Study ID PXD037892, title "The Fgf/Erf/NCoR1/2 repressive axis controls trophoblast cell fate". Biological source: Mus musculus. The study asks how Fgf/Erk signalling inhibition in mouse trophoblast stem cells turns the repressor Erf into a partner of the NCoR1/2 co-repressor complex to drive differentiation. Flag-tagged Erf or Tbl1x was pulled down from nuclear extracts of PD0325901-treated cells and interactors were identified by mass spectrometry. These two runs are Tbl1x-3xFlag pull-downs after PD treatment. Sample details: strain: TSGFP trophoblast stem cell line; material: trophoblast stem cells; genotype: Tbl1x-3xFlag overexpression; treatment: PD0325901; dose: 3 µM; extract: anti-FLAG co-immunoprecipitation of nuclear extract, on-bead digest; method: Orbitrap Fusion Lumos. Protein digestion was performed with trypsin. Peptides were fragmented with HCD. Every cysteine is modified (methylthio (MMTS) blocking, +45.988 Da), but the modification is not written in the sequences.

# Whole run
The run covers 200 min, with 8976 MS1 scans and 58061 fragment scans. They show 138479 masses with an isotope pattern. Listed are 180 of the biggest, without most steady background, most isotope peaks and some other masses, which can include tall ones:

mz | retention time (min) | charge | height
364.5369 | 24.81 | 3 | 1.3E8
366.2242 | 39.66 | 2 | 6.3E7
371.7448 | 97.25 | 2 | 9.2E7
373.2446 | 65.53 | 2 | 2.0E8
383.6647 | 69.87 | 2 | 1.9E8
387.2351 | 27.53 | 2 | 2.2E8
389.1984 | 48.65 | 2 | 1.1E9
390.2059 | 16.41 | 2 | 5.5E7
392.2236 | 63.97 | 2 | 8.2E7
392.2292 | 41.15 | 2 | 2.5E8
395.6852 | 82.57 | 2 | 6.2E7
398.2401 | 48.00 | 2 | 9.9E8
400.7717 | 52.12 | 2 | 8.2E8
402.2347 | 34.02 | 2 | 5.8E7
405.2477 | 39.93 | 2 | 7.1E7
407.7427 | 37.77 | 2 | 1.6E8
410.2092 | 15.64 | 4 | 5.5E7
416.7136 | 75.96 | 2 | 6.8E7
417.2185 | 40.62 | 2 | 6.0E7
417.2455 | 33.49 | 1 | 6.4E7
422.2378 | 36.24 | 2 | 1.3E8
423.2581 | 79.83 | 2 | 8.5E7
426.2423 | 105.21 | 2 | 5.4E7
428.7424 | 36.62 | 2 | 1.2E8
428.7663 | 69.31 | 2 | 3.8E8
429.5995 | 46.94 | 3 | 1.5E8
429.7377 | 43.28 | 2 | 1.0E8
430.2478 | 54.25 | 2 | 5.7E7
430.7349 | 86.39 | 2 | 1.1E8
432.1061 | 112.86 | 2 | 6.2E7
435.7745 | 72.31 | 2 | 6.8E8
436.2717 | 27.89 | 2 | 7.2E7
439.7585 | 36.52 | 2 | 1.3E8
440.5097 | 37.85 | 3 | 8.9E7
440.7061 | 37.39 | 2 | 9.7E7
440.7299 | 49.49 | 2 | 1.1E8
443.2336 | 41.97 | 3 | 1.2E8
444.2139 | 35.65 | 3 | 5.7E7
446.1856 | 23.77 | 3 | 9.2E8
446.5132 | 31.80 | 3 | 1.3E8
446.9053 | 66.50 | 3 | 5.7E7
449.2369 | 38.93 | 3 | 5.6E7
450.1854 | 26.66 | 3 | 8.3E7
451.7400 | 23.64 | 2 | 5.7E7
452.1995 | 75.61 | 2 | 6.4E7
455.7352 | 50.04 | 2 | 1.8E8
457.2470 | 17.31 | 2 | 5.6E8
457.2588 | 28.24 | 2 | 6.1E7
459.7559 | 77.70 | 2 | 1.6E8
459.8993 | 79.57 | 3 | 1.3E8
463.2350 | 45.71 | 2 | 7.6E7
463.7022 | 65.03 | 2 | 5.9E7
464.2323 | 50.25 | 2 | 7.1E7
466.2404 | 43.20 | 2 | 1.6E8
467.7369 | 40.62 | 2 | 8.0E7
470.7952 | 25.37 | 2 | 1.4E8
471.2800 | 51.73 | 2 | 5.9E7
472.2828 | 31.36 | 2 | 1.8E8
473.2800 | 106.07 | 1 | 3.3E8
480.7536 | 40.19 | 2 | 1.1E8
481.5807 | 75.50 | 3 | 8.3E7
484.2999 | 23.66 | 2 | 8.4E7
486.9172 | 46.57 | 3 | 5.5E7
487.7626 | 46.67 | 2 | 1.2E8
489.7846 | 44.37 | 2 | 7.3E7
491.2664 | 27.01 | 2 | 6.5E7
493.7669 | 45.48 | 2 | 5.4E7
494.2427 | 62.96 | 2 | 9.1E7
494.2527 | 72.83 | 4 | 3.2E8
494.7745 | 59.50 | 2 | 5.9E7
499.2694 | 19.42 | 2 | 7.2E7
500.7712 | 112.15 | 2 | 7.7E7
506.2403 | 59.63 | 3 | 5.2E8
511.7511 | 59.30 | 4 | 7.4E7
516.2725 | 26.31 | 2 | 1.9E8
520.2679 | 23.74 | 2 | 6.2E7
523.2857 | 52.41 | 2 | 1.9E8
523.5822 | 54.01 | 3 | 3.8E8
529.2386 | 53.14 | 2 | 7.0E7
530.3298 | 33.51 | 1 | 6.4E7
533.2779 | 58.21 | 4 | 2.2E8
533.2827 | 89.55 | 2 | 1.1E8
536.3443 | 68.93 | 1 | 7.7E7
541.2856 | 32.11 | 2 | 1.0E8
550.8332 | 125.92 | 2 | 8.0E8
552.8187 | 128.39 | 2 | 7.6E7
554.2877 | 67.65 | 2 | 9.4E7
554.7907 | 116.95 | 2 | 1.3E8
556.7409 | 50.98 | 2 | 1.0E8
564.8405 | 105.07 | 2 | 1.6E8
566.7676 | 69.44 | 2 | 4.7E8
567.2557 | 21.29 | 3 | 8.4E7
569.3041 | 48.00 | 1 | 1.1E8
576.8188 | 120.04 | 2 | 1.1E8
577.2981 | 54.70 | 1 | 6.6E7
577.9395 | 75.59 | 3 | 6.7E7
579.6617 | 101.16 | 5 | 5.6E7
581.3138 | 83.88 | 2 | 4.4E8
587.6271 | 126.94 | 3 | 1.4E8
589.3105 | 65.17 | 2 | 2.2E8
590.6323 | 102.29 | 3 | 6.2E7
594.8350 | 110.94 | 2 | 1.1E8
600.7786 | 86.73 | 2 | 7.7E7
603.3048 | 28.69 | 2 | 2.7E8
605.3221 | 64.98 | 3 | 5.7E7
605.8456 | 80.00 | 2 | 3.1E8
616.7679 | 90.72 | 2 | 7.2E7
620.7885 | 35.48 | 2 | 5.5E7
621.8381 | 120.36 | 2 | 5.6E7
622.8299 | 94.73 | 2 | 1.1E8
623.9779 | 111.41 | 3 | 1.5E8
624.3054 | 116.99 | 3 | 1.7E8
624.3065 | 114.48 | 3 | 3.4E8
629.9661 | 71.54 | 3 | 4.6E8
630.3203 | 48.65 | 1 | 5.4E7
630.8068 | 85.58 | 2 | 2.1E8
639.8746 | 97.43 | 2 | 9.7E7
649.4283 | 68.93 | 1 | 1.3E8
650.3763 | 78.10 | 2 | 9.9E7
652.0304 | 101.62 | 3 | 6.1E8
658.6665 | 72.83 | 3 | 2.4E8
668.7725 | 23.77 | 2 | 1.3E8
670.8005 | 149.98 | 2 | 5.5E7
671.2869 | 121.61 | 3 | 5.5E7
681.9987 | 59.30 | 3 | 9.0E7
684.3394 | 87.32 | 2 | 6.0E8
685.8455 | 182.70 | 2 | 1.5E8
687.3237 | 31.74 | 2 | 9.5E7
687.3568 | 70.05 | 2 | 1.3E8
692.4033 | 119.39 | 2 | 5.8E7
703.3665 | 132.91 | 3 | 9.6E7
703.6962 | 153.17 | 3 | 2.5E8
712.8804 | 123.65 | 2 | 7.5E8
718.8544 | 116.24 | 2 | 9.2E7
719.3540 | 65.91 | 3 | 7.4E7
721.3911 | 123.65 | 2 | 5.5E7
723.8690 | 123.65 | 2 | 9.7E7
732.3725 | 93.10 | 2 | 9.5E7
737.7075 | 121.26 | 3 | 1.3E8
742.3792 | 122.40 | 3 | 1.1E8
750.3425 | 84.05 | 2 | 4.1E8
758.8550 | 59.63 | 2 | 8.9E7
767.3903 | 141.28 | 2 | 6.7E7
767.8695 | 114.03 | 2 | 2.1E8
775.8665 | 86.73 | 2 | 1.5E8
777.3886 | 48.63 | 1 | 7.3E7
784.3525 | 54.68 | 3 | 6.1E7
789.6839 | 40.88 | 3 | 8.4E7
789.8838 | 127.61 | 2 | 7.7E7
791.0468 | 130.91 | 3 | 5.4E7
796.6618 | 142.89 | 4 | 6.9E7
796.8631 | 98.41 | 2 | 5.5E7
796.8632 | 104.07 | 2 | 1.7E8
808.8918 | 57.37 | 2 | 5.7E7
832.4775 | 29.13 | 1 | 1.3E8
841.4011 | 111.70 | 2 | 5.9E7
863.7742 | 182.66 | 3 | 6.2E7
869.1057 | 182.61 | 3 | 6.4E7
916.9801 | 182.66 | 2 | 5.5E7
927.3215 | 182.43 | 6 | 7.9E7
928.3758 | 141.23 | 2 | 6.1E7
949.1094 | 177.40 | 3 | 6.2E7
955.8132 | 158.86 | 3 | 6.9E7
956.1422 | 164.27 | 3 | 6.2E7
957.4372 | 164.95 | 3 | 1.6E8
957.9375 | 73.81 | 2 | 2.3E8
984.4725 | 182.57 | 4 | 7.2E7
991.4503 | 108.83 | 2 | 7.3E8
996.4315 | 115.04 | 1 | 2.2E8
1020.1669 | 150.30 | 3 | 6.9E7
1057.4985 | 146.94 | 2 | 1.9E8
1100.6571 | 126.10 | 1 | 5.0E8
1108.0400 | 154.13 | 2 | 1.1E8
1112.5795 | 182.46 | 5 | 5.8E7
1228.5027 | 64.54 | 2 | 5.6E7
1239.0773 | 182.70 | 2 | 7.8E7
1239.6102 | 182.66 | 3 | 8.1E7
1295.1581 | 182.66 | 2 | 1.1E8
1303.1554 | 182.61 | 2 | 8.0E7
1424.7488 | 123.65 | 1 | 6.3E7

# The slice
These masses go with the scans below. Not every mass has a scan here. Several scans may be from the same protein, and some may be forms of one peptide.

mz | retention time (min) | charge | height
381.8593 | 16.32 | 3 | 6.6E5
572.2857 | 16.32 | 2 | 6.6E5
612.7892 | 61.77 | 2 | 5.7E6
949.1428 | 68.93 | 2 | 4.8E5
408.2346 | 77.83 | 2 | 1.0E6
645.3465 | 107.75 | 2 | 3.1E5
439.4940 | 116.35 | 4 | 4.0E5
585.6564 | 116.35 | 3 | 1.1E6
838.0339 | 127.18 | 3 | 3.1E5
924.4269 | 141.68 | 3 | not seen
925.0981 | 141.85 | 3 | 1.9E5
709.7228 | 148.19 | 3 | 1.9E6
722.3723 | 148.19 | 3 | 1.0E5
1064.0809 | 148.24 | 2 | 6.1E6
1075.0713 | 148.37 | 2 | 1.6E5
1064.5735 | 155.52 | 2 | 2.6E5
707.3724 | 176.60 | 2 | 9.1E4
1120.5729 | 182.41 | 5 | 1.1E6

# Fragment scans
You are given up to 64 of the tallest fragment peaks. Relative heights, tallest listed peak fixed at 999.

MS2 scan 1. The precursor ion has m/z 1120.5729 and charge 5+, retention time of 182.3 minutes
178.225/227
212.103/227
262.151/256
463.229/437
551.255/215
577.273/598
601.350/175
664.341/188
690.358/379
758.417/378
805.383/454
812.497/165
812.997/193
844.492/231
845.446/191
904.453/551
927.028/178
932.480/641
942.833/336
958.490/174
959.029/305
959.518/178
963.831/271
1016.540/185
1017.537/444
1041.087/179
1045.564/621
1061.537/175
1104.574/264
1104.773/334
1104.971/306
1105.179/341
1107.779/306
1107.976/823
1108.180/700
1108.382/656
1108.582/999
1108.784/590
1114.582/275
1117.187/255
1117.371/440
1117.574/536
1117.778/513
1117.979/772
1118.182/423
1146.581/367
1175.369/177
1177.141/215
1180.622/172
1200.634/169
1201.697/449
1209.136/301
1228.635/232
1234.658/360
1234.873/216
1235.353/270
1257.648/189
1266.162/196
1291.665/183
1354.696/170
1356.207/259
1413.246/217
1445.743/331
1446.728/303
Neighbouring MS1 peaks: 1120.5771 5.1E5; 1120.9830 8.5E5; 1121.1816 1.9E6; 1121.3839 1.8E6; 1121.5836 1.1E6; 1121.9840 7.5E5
Assignment: unassigned

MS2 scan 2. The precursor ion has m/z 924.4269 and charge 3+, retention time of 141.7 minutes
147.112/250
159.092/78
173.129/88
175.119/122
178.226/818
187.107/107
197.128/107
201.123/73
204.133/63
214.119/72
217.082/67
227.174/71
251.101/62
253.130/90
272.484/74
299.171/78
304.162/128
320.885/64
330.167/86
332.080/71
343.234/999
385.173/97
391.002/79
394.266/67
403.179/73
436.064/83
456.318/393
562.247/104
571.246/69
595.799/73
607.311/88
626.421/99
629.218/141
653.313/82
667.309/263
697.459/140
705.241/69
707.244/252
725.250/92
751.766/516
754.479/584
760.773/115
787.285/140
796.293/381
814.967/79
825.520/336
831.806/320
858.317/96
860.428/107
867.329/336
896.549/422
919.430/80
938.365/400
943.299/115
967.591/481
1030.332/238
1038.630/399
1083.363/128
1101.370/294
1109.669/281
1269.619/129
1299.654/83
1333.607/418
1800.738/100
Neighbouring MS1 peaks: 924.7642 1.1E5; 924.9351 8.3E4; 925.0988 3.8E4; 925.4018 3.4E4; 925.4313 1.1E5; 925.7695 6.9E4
Assignment: SGGGGCGGGGSYSASSSSAAAAAAAAGAAVLPVK
Estimated confidence: 90%
Peak identities:
- 147.112: y1
- 197.128: internal PV
- 214.119: internal AAA
- 251.101: internal SY
- 299.171: internal GAAV
- 343.234: y3
- 456.318: y4
- 626.421: y6
- 697.459: y7
- 754.479: y8
- 825.520: y9
- 896.549: y10
- 943.299: b12
- 967.591: y11
- 1030.332: b13
- 1038.630: y12
- 1083.363: b14-H2O
- 1101.370: b14
- 1109.669: y13
- 1333.607: y33-H2O^2+

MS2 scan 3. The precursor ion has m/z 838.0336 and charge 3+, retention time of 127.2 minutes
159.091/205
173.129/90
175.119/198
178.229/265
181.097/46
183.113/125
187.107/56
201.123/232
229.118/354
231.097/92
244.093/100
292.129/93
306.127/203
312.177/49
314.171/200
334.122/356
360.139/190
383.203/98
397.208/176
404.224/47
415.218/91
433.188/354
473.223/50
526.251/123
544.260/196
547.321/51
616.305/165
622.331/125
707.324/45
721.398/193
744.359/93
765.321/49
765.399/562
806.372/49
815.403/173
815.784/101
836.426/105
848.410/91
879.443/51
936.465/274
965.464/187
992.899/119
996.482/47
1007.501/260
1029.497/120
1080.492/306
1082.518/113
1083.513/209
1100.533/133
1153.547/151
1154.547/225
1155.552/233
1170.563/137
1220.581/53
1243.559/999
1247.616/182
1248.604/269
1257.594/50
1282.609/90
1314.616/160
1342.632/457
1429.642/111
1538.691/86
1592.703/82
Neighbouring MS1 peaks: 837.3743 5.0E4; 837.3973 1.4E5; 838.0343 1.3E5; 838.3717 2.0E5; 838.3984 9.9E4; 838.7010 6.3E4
Assignment: IDVSINECYDGSYAGNPQDIHR
Estimated confidence: 99%
Peak identities:
- 175.119: y1
- 201.123: a2
- 229.118: b2
- 292.129: internal YAG
- 312.177: y2
- 383.203: y6^2+
- 397.208: b4-H2O
- 415.218: b4
- 765.399: y6
- 879.443: y7
- 936.465: y8
- 992.899: y17^2+
- 1007.501: y9
- 1153.547: y10-NH3
- 1170.563: y10
- 1257.594: y11
- 1314.616: y12
- 1429.642: y13
- 1592.703: y14

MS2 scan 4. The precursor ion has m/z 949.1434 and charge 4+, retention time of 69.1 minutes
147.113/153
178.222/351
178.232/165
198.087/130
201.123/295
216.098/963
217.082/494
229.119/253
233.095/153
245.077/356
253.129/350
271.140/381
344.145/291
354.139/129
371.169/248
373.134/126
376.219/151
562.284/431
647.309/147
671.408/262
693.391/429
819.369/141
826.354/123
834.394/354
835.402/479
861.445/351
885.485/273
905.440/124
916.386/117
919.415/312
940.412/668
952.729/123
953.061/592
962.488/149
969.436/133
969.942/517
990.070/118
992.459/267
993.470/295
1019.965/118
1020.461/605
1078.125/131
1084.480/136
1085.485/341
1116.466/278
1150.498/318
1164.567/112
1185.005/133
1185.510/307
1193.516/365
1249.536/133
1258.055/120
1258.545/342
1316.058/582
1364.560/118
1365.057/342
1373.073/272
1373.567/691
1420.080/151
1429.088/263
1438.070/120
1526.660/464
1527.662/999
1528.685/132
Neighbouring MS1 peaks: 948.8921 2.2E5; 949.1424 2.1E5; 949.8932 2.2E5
Assignment: GGTMTDLDEQDDESMETTGKDEDENSTGNKGEQTK isolated at M+1
Estimated confidence: 90%
Peak identities:
- 147.113: y1
- 198.087: b3-H2O
- 216.098: b3
- 344.145: internal DLD
- 373.134: internal DEQ
- 376.219: y3
- 562.284: y5
- 826.354: y15^2+
- 861.445: y8
- 962.488: y9
- 969.436: y18^2+
- 969.942: y18^2+ isotope
- 1019.965: y19^2+
- 1020.461: y19^2+ isotope
- 1084.480: y20^2+
- 1185.005: y22-NH3^2+
- 1185.510: y22-NH3^2+ isotope
- 1193.516: y22^2+
- 1249.536: y23-NH3^2+
- 1258.055: y23^2+
- 1364.560: y25-NH3^2+
- 1365.057: y25-NH3^2+ isotope
- 1373.073: y25^2+
- 1373.567: y25^2+ isotope

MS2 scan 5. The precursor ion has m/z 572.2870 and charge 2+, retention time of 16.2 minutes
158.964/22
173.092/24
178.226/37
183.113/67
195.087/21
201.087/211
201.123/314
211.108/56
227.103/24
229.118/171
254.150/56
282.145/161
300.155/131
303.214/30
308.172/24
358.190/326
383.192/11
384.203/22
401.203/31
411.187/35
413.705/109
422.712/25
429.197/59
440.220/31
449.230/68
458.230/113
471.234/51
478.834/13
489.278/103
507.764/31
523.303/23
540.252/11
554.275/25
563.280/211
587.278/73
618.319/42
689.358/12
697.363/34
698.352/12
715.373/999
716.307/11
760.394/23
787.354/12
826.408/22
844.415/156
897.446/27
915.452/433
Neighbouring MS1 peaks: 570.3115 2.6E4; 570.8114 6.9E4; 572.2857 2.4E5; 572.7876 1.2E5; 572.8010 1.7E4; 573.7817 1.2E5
Assignment: EVAEPEGERK
Estimated confidence: 99%
Peak identities:
- 173.092: internal AE-CO
- 201.087: internal AE
- 201.123: a2
- 211.108: b2-H2O
- 227.103: internal EP
- 229.118: b2
- 282.145: b3-H2O
- 300.155: b3
- 303.214: y2
- 358.190: y6^2+
- 401.203: a4
- 411.187: b4-H2O
- 413.705: y7-H2O^2+
- 422.712: y7^2+
- 429.197: b4
- 458.230: y8^2+
- 489.278: y4
- 507.764: y9^2+
- 563.280: precursor-H2O^2+
- 618.319: y5
- 697.363: y6-H2O
- 698.352: y6-NH3
- 715.373: y6
- 826.408: y7-H2O
- 844.415: y7
- 897.446: y8-H2O
- 915.452: y8

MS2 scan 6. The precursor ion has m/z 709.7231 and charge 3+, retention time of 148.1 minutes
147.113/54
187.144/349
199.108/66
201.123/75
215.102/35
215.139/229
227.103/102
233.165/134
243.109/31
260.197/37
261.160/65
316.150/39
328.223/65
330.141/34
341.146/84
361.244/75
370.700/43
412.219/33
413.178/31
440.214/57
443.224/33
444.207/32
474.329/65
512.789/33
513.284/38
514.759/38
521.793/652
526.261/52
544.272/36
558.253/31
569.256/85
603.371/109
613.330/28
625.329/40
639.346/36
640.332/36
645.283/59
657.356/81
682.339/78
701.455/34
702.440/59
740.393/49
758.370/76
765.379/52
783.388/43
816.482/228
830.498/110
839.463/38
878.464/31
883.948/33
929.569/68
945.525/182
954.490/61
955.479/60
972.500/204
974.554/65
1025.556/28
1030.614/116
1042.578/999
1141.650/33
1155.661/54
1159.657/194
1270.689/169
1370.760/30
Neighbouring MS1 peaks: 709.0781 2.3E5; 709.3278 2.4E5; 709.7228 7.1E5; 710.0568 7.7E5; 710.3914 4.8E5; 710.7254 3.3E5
Assignment: TILSNQTVDIPENVEITLK
Estimated confidence: 99%
Peak identities:
- 147.113: y1
- 187.144: a2
- 199.108: internal PE-CO
- 201.123: internal LS
- 215.102: internal VD
- 215.139: b2
- 227.103: internal PE
- 243.109: internal NQ
- 260.197: y2
- 316.150: internal TVD
- 328.223: b3
- 330.141: internal SNQ
- 341.146: internal PEN
- 361.244: y3
- 440.214: internal PENV
- 443.224: internal LSNQ
- 444.207: internal QTVD
- 474.329: y4
- 512.789: y9-H2O^2+
- 513.284: y9-NH3^2+
- 521.793: y9^2+
- 569.256: internal PENVE
- 603.371: y5
- 639.346: b6-H2O
- 640.332: b6-NH3
- 657.356: b6
- 682.339: internal PENVEI
- 702.440: y6
- 740.393: b7-H2O
- 816.482: y7
- 839.463: b8-H2O
- 945.525: y8
- 954.490: b9-H2O
- 955.479: b9-NH3
- 972.500: b9
- 1025.556: y9-NH3
- 1042.578: y9
- 1155.661: y10
- 1270.689: y11

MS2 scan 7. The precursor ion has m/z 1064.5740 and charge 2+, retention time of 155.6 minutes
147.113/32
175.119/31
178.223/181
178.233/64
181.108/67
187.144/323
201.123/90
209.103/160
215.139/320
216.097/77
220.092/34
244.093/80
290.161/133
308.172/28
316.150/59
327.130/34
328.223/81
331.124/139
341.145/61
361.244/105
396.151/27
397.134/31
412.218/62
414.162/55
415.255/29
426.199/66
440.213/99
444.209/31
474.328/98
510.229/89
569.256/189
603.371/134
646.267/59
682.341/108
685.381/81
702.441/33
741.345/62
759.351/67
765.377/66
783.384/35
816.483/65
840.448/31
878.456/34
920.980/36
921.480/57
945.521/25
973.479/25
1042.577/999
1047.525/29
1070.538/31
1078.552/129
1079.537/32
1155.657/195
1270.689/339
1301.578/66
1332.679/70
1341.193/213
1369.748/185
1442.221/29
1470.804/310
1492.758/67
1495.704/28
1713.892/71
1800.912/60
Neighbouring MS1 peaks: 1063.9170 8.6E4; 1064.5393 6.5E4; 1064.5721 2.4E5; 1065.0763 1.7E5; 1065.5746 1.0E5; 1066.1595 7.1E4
Relative to scan 6, this peptide measures about 0.99 Da heavier. Recurring here: that scan's y4, y5, y6, y7, y8, y9, y10 and y11. Moved by the same mass: that scan's b9 to 973.479.
Assignment: TILSN[Deamidated]QTVDIPENVEITLK
Estimated confidence: 75%
Close rivals: TILSNQ[Deamidated]TVDIPENVEITLK (25%)
Positional isomers that this scan does not fully resolve.
Peak identities for the first candidate:
- 147.113: y1
- 187.144: a2
- 201.123: internal LS
- 215.139: b2
- 216.097: internal N[Deamidated]Q-CO
- 244.093: internal N[Deamidated]Q
- 316.150: internal LSN[Deamidated]
- 328.223: b3
- 331.124: internal SN[Deamidated]Q
- 341.145: internal PEN
- 361.244: y3
- 415.255: b4
- 440.213: internal PENV
- 444.209: internal LSN[Deamidated]Q
- 474.328: y4
- 569.256: internal PENVE
- 603.371: y5
- 682.341: internal PENVEI
- 685.381: y12^2+
- 702.441: y6
- 816.483: y7
- 840.448: b8-H2O
- 945.521: y8
- 973.479: b9
- 1042.577: y9
- 1155.657: y10
- 1270.689: y11
- 1369.748: y12
- 1470.804: y13
- 1713.892: y15
- 1800.912: y16

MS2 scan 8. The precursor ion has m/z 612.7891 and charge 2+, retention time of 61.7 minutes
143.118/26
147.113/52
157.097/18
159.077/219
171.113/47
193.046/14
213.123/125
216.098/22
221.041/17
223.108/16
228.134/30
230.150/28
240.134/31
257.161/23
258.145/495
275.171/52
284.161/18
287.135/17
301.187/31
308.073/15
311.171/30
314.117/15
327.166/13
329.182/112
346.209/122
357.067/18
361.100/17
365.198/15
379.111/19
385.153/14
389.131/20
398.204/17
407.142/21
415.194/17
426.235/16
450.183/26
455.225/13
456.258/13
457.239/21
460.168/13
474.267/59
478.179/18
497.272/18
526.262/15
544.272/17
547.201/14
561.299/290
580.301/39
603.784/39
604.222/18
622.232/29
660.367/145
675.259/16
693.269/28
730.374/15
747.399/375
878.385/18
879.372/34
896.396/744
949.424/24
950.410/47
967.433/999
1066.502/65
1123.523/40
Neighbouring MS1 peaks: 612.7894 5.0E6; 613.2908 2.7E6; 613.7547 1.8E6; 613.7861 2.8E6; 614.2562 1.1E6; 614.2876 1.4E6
Assignment: TGVACSVSQAQK
Estimated confidence: 99%
Peak identities:
- 143.118: internal VA-CO
- 147.113: y1
- 157.097: internal GV
- 159.077: b2
- 171.113: internal VA
- 193.046: internal AC-CO
- 216.098: internal SQ
- 221.041: internal AC
- 228.134: internal GVA
- 230.150: a3
- 240.134: b3-H2O
- 257.161: y2-H2O
- 258.145: b3
- 275.171: y2
- 287.135: internal SQA
- 301.187: a4
- 308.073: internal ACS
- 311.171: b4-H2O
- 329.182: b4
- 346.209: y3
- 365.198: y7-H2O^2+
- 407.142: internal VACS
- 415.194: internal SQAQ
- 450.183: a5
- 456.258: y4-H2O
- 457.239: y4-NH3
- 460.168: b5-H2O
- 474.267: y4
- 478.179: b5
- 544.272: y5-NH3
- 547.201: b6-H2O
- 561.299: y5
- 603.784: precursor-H2O^2+
- 660.367: y6
- 730.374: y7-NH3
- 747.399: y7
- 878.385: y8-H2O
- 879.372: b9
- 896.396: y8
- 949.424: y9-H2O
- 950.410: b10
- 967.433: y9
- 1066.502: y10
- 1123.523: y11

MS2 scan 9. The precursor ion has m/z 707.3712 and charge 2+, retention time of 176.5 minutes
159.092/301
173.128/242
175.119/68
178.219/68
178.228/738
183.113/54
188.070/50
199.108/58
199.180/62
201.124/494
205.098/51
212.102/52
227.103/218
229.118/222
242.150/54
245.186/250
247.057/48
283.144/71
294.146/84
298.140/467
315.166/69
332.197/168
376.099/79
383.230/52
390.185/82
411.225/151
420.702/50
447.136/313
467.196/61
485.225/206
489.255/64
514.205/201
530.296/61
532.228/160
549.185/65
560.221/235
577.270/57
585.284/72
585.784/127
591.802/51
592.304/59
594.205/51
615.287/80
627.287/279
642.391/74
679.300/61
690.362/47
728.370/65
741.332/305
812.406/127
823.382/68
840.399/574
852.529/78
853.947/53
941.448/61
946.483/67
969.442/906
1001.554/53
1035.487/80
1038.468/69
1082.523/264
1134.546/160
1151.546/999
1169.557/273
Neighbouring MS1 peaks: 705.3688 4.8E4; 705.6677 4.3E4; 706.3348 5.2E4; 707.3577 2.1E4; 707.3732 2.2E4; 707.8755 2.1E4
Assignment: DFNHINVELSLL
Estimated confidence: 99%
Peak identities:
- 173.128: internal LS-CO
- 183.113: internal LS-H2O
- 201.124: internal LS
- 229.118: internal VE
- 245.186: y2
- 420.702: b7^2+
- 485.225: b8^2+
- 514.205: b4
- 585.284: b10^2+
- 627.287: b5
- 741.332: b6
- 812.406: a7
- 840.399: b7
- 941.448: a8
- 969.442: b8
- 1082.523: b9
- 1151.546: b10-H2O
- 1169.557: b10

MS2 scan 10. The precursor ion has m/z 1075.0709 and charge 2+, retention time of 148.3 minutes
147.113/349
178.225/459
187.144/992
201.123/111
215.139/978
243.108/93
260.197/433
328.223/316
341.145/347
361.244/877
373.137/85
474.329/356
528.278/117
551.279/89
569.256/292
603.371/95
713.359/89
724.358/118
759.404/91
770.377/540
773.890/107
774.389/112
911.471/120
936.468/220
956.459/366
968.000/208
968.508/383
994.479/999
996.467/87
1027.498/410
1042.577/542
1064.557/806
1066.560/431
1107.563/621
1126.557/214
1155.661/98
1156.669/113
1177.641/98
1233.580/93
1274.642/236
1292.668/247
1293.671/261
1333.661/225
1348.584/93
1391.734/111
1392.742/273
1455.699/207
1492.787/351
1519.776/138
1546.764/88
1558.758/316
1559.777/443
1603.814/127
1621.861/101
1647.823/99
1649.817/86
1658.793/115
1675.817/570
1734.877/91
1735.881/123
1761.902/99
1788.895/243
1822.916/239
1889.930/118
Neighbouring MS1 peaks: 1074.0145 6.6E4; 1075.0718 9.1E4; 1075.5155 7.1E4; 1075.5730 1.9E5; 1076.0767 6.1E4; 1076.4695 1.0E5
Relative to scan 6, the neutral mass is about 21.98 Da heavier. Shared peaks include scan 6's b3, y1, y2, y3, y4, y5, y9 and y10. Moved by the same mass: scan 6's b9 to 994.479, y11 to 1292.668.
Assignment: TILSNQTVDIPENVEITLK with a sodium ion in place of a proton (+21.982 Da) (unlocalised)
Estimated confidence: 90%
Peak identities:
- 147.113: y1
- 187.144: a2
- 201.123: internal LS
- 215.139: b2
- 243.108: internal NQ
- 260.197: y2
- 328.223: b3
- 341.145: internal PEN
- 361.244: y3
- 474.329: y4
- 569.256: internal PENVE
- 603.371: y5
- 911.471: y16^2+
- 968.000: y17^2+
- 968.508: y17^2+ isotope
- 994.479: b9
- 1042.577: y9
- 1066.560: precursor-NH3^2+
- 1107.563: b10
- 1155.661: y10
- 1156.669: y10 isotope
- 1292.668: y11
- 1293.671: y11 isotope
- 1333.661: b12
- 1391.734: y12
- 1492.787: y13
- 1546.764: b14
- 1603.814: y14-NH3
- 1647.823: a15
- 1658.793: b15-NH3
- 1675.817: b15
- 1734.877: y15
- 1735.881: y15 isotope
- 1788.895: b16
- 1889.930: b17

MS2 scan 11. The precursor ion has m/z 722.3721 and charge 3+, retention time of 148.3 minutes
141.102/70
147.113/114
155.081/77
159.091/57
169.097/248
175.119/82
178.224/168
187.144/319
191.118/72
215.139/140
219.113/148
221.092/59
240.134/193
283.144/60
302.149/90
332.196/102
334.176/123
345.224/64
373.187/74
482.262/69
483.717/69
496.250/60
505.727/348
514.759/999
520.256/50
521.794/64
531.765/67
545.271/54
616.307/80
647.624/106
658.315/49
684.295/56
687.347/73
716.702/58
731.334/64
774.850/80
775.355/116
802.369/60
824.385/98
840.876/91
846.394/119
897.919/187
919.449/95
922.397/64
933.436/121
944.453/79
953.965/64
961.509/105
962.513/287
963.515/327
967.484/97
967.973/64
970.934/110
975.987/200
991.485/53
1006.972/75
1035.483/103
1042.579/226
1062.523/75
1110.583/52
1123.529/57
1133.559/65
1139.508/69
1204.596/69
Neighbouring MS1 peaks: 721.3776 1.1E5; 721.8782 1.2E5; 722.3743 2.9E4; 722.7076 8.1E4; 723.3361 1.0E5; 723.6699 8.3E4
Assignment: TILSNQTVDIPENVEITLK with a calcium ion in place of two protons (+37.947 Da) (unlocalised)
Estimated confidence: 40%
Peak identities:
- 147.113: y1
- 187.144: a2
- 215.139: b2
- 521.794: y9^2+
- 716.702: precursor-NH3^3+
- 919.449: y16^2+
- 967.484: y17-NH3^2+
- 975.987: y17^2+
- 1042.579: y9
- 1123.529: b10

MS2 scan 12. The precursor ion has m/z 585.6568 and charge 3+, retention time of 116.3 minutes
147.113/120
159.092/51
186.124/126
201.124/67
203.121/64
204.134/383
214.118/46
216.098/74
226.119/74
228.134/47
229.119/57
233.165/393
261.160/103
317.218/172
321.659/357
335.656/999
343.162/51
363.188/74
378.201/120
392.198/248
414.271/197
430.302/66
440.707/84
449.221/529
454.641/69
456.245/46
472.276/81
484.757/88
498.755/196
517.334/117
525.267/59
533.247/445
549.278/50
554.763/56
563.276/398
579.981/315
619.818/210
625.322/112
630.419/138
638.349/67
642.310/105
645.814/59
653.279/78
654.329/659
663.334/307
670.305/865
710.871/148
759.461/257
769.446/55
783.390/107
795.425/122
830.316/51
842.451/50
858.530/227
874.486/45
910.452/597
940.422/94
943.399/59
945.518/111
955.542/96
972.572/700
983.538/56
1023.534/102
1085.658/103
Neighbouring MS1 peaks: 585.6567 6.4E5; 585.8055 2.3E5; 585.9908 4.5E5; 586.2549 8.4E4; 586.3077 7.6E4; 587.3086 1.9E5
Assignment: RDFNHINVELSLLGK
Estimated confidence: 99%
Peak identities:
- 147.113: y1
- 186.124: y2-H2O
- 201.124: internal LS
- 204.134: y2
- 214.118: internal NV
- 228.134: internal IN
- 229.119: internal VE
- 317.218: y3
- 335.656: b5^2+
- 343.162: internal NVE
- 392.198: b6^2+
- 430.302: y4
- 440.707: b7-NH3^2+
- 449.221: b7^2+
- 456.245: internal INVE
- 498.755: b8^2+
- 517.334: y5
- 533.247: b4
- 554.763: b9-NH3^2+
- 563.276: b9^2+
- 579.981: precursor-NH3^3+
- 619.818: b10^2+
- 630.419: y6
- 642.310: a5
- 653.279: b5-NH3
- 654.329: b11-H2O^2+
- 663.334: b11^2+
- 670.305: b5
- 710.871: b12-H2O^2+
- 759.461: y7
- 783.390: b6
- 858.530: y8
- 955.542: y9-NH3
- 972.572: y9
- 1085.658: y10

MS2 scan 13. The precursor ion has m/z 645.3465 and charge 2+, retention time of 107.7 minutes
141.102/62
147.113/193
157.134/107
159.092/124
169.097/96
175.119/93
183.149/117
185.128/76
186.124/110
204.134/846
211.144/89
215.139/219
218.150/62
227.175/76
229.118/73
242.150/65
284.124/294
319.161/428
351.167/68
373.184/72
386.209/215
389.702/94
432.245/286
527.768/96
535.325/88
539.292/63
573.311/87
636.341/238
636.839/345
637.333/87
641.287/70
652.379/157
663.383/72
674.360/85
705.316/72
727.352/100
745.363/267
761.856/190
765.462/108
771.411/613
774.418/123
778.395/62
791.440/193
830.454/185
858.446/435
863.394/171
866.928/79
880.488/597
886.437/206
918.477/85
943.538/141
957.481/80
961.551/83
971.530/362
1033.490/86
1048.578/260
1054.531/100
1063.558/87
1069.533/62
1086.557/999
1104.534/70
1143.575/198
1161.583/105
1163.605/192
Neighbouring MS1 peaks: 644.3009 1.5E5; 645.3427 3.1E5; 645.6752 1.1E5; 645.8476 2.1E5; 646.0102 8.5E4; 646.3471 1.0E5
Assignment: RATWETILDGK
Estimated confidence: 99%
Peak identities:
- 147.113: y1
- 159.092: imm W
- 186.124: y2-H2O
- 204.134: y2
- 215.139: internal TI
- 227.175: internal IL
- 229.118: internal LD
- 319.161: y3
- 373.184: b6^2+
- 432.245: y4
- 636.341: precursor-H2O^2+
- 636.839: precursor-H2O^2+ isotope
- 727.352: b6-H2O
- 745.363: b6
- 830.454: a7
- 858.446: b7
- 943.538: a8
- 971.530: b8
- 1069.533: b9-NH3
- 1086.557: b9
- 1143.575: b10
Likely interfering peptide: ELSGIQQGFLAK, 2+, precursor 645.86. Ions: y2 218.150, y5 535.325, y6 663.383, y7 791.440, y9 961.551, y10 1048.578

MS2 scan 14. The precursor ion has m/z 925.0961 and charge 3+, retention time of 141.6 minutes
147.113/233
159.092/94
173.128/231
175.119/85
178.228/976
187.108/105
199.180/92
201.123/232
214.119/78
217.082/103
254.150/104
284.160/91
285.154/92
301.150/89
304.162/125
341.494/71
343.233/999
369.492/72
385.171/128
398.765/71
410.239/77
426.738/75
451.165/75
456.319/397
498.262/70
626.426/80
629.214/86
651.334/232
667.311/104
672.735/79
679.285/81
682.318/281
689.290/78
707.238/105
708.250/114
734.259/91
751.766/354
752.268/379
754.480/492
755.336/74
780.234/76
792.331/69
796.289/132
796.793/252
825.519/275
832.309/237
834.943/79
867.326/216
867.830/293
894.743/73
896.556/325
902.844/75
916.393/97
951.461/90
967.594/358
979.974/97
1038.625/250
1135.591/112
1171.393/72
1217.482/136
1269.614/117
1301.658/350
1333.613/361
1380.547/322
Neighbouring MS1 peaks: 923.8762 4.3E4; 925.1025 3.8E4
Assignment: SGGGGCGGGGSYSASSSSAAAAAAAAGAAVLPVK isolated at M+2
Estimated confidence: 90%
Peak identities:
- 147.113: y1
- 214.119: internal AAA
- 285.154: internal AAAA
- 301.150: internal SAAA
- 343.233: y3
- 456.319: y4
- 626.426: y6
- 754.480: y8
- 780.234: b11
- 825.519: y9
- 896.556: y10
- 967.594: y11
- 1038.625: y12
- 1333.613: y33-H2O^2+

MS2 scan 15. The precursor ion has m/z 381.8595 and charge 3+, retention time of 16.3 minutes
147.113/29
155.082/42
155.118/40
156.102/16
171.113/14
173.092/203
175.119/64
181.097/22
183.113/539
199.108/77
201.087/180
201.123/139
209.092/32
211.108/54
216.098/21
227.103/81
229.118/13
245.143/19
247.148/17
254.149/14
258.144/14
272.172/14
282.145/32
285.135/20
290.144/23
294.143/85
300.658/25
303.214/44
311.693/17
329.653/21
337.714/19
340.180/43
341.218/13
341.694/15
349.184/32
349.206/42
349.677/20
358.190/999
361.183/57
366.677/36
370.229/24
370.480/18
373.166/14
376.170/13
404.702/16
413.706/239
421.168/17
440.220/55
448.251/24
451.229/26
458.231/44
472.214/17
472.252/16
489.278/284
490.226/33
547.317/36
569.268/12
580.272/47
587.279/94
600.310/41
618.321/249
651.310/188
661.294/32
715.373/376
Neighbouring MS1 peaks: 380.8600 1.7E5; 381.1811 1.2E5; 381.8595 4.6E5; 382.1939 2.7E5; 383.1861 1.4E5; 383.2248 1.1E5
The same neutral mass as scan 5, in a different charge state and at about the same time. The peaks in common include that scan's b2, y2, y4, y5, y6, y6^2+ and y8^2+.
Assignment: EVAEPEGERK
Estimated confidence: 99%
Peak identities:
- 147.113: y1
- 171.113: internal VA
- 173.092: internal AE-CO
- 199.108: internal EP-CO
- 201.087: internal AE
- 201.123: a2
- 209.092: internal EP-H2O
- 211.108: b2-H2O
- 227.103: internal EP
- 229.118: b2
- 245.143: y4^2+
- 282.145: b3-H2O
- 300.658: y5-H2O^2+
- 303.214: y2
- 349.184: y6-H2O^2+
- 349.677: y6-NH3^2+
- 358.190: y6^2+
- 413.706: y7-H2O^2+
- 458.231: y8^2+
- 472.214: internal EGER
- 472.252: y4-NH3
- 489.278: y4
- 490.226: b9-H2O^2+
- 569.268: internal PEGER
- 600.310: y5-H2O
- 618.321: y5
- 715.373: y6

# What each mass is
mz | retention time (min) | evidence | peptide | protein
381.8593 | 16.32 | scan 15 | EVAEPEGERK | Smarcc2
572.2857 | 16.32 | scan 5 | EVAEPEGERK | Smarcc2
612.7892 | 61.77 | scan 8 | TGVACSVSQAQK | Rpl9
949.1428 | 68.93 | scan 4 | GGTMTDLDEQDDESMETTGKDEDENSTGNKGEQTK isolated at M+1 | Smarcc2
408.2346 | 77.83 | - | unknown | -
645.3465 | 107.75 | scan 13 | RATWETILDGK | Suz12
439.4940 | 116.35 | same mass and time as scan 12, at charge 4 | RDFNHINVELSLLGK | Rpl9
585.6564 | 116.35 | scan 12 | RDFNHINVELSLLGK | Rpl9
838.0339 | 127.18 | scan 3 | IDVSINECYDGSYAGNPQDIHR | Suz12
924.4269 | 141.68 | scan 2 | SGGGGCGGGGSYSASSSSAAAAAAAAGAAVLPVK | Suz12
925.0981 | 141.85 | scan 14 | SGGGGCGGGGSYSASSSSAAAAAAAAGAAVLPVK isolated at M+2 | Suz12
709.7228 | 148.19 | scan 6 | TILSNQTVDIPENVEITLK | Rpl9
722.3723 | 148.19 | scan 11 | TILSNQTVDIPENVEITLK with a calcium ion in place of two protons (+37.947 Da); the site is not settled (only a guess) | Rpl9, if the peptide is right
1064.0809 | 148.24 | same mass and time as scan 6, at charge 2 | TILSNQTVDIPENVEITLK | Rpl9
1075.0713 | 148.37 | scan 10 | TILSNQTVDIPENVEITLK + a sodium ion in place of a proton (+21.982 Da) (site open) | Rpl9
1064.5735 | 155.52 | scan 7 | TILSN[Deamidated]QTVDIPENVEITLK (site uncertain) | Rpl9
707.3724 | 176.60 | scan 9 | DFNHINVELSLL | Rpl9
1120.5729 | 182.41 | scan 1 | unknown | -

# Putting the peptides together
- Scans 2, 3, 13 and 14: 3 peptides of Polycomb protein Suz12 (Suz12, Q80U70). These scans cover residues 41-74, 333-343 and 489-510 of its 741 residues.
- Scans 4, 5 and 15: 2 peptides of SWI/SNF complex subunit SMARCC2 (Smarcc2, Q6PDG5). These scans cover residues 374-408 and 837-846 of its 1213 residues.
- Scans 6, 7, 8, 9, 10 and 12: 4 peptides of Large ribosomal subunit protein uL6 (Rpl9, P51410). These scans cover residues 3-21, 36-50 and 130-141 of its 192 residues. Scan 11 may belong here too.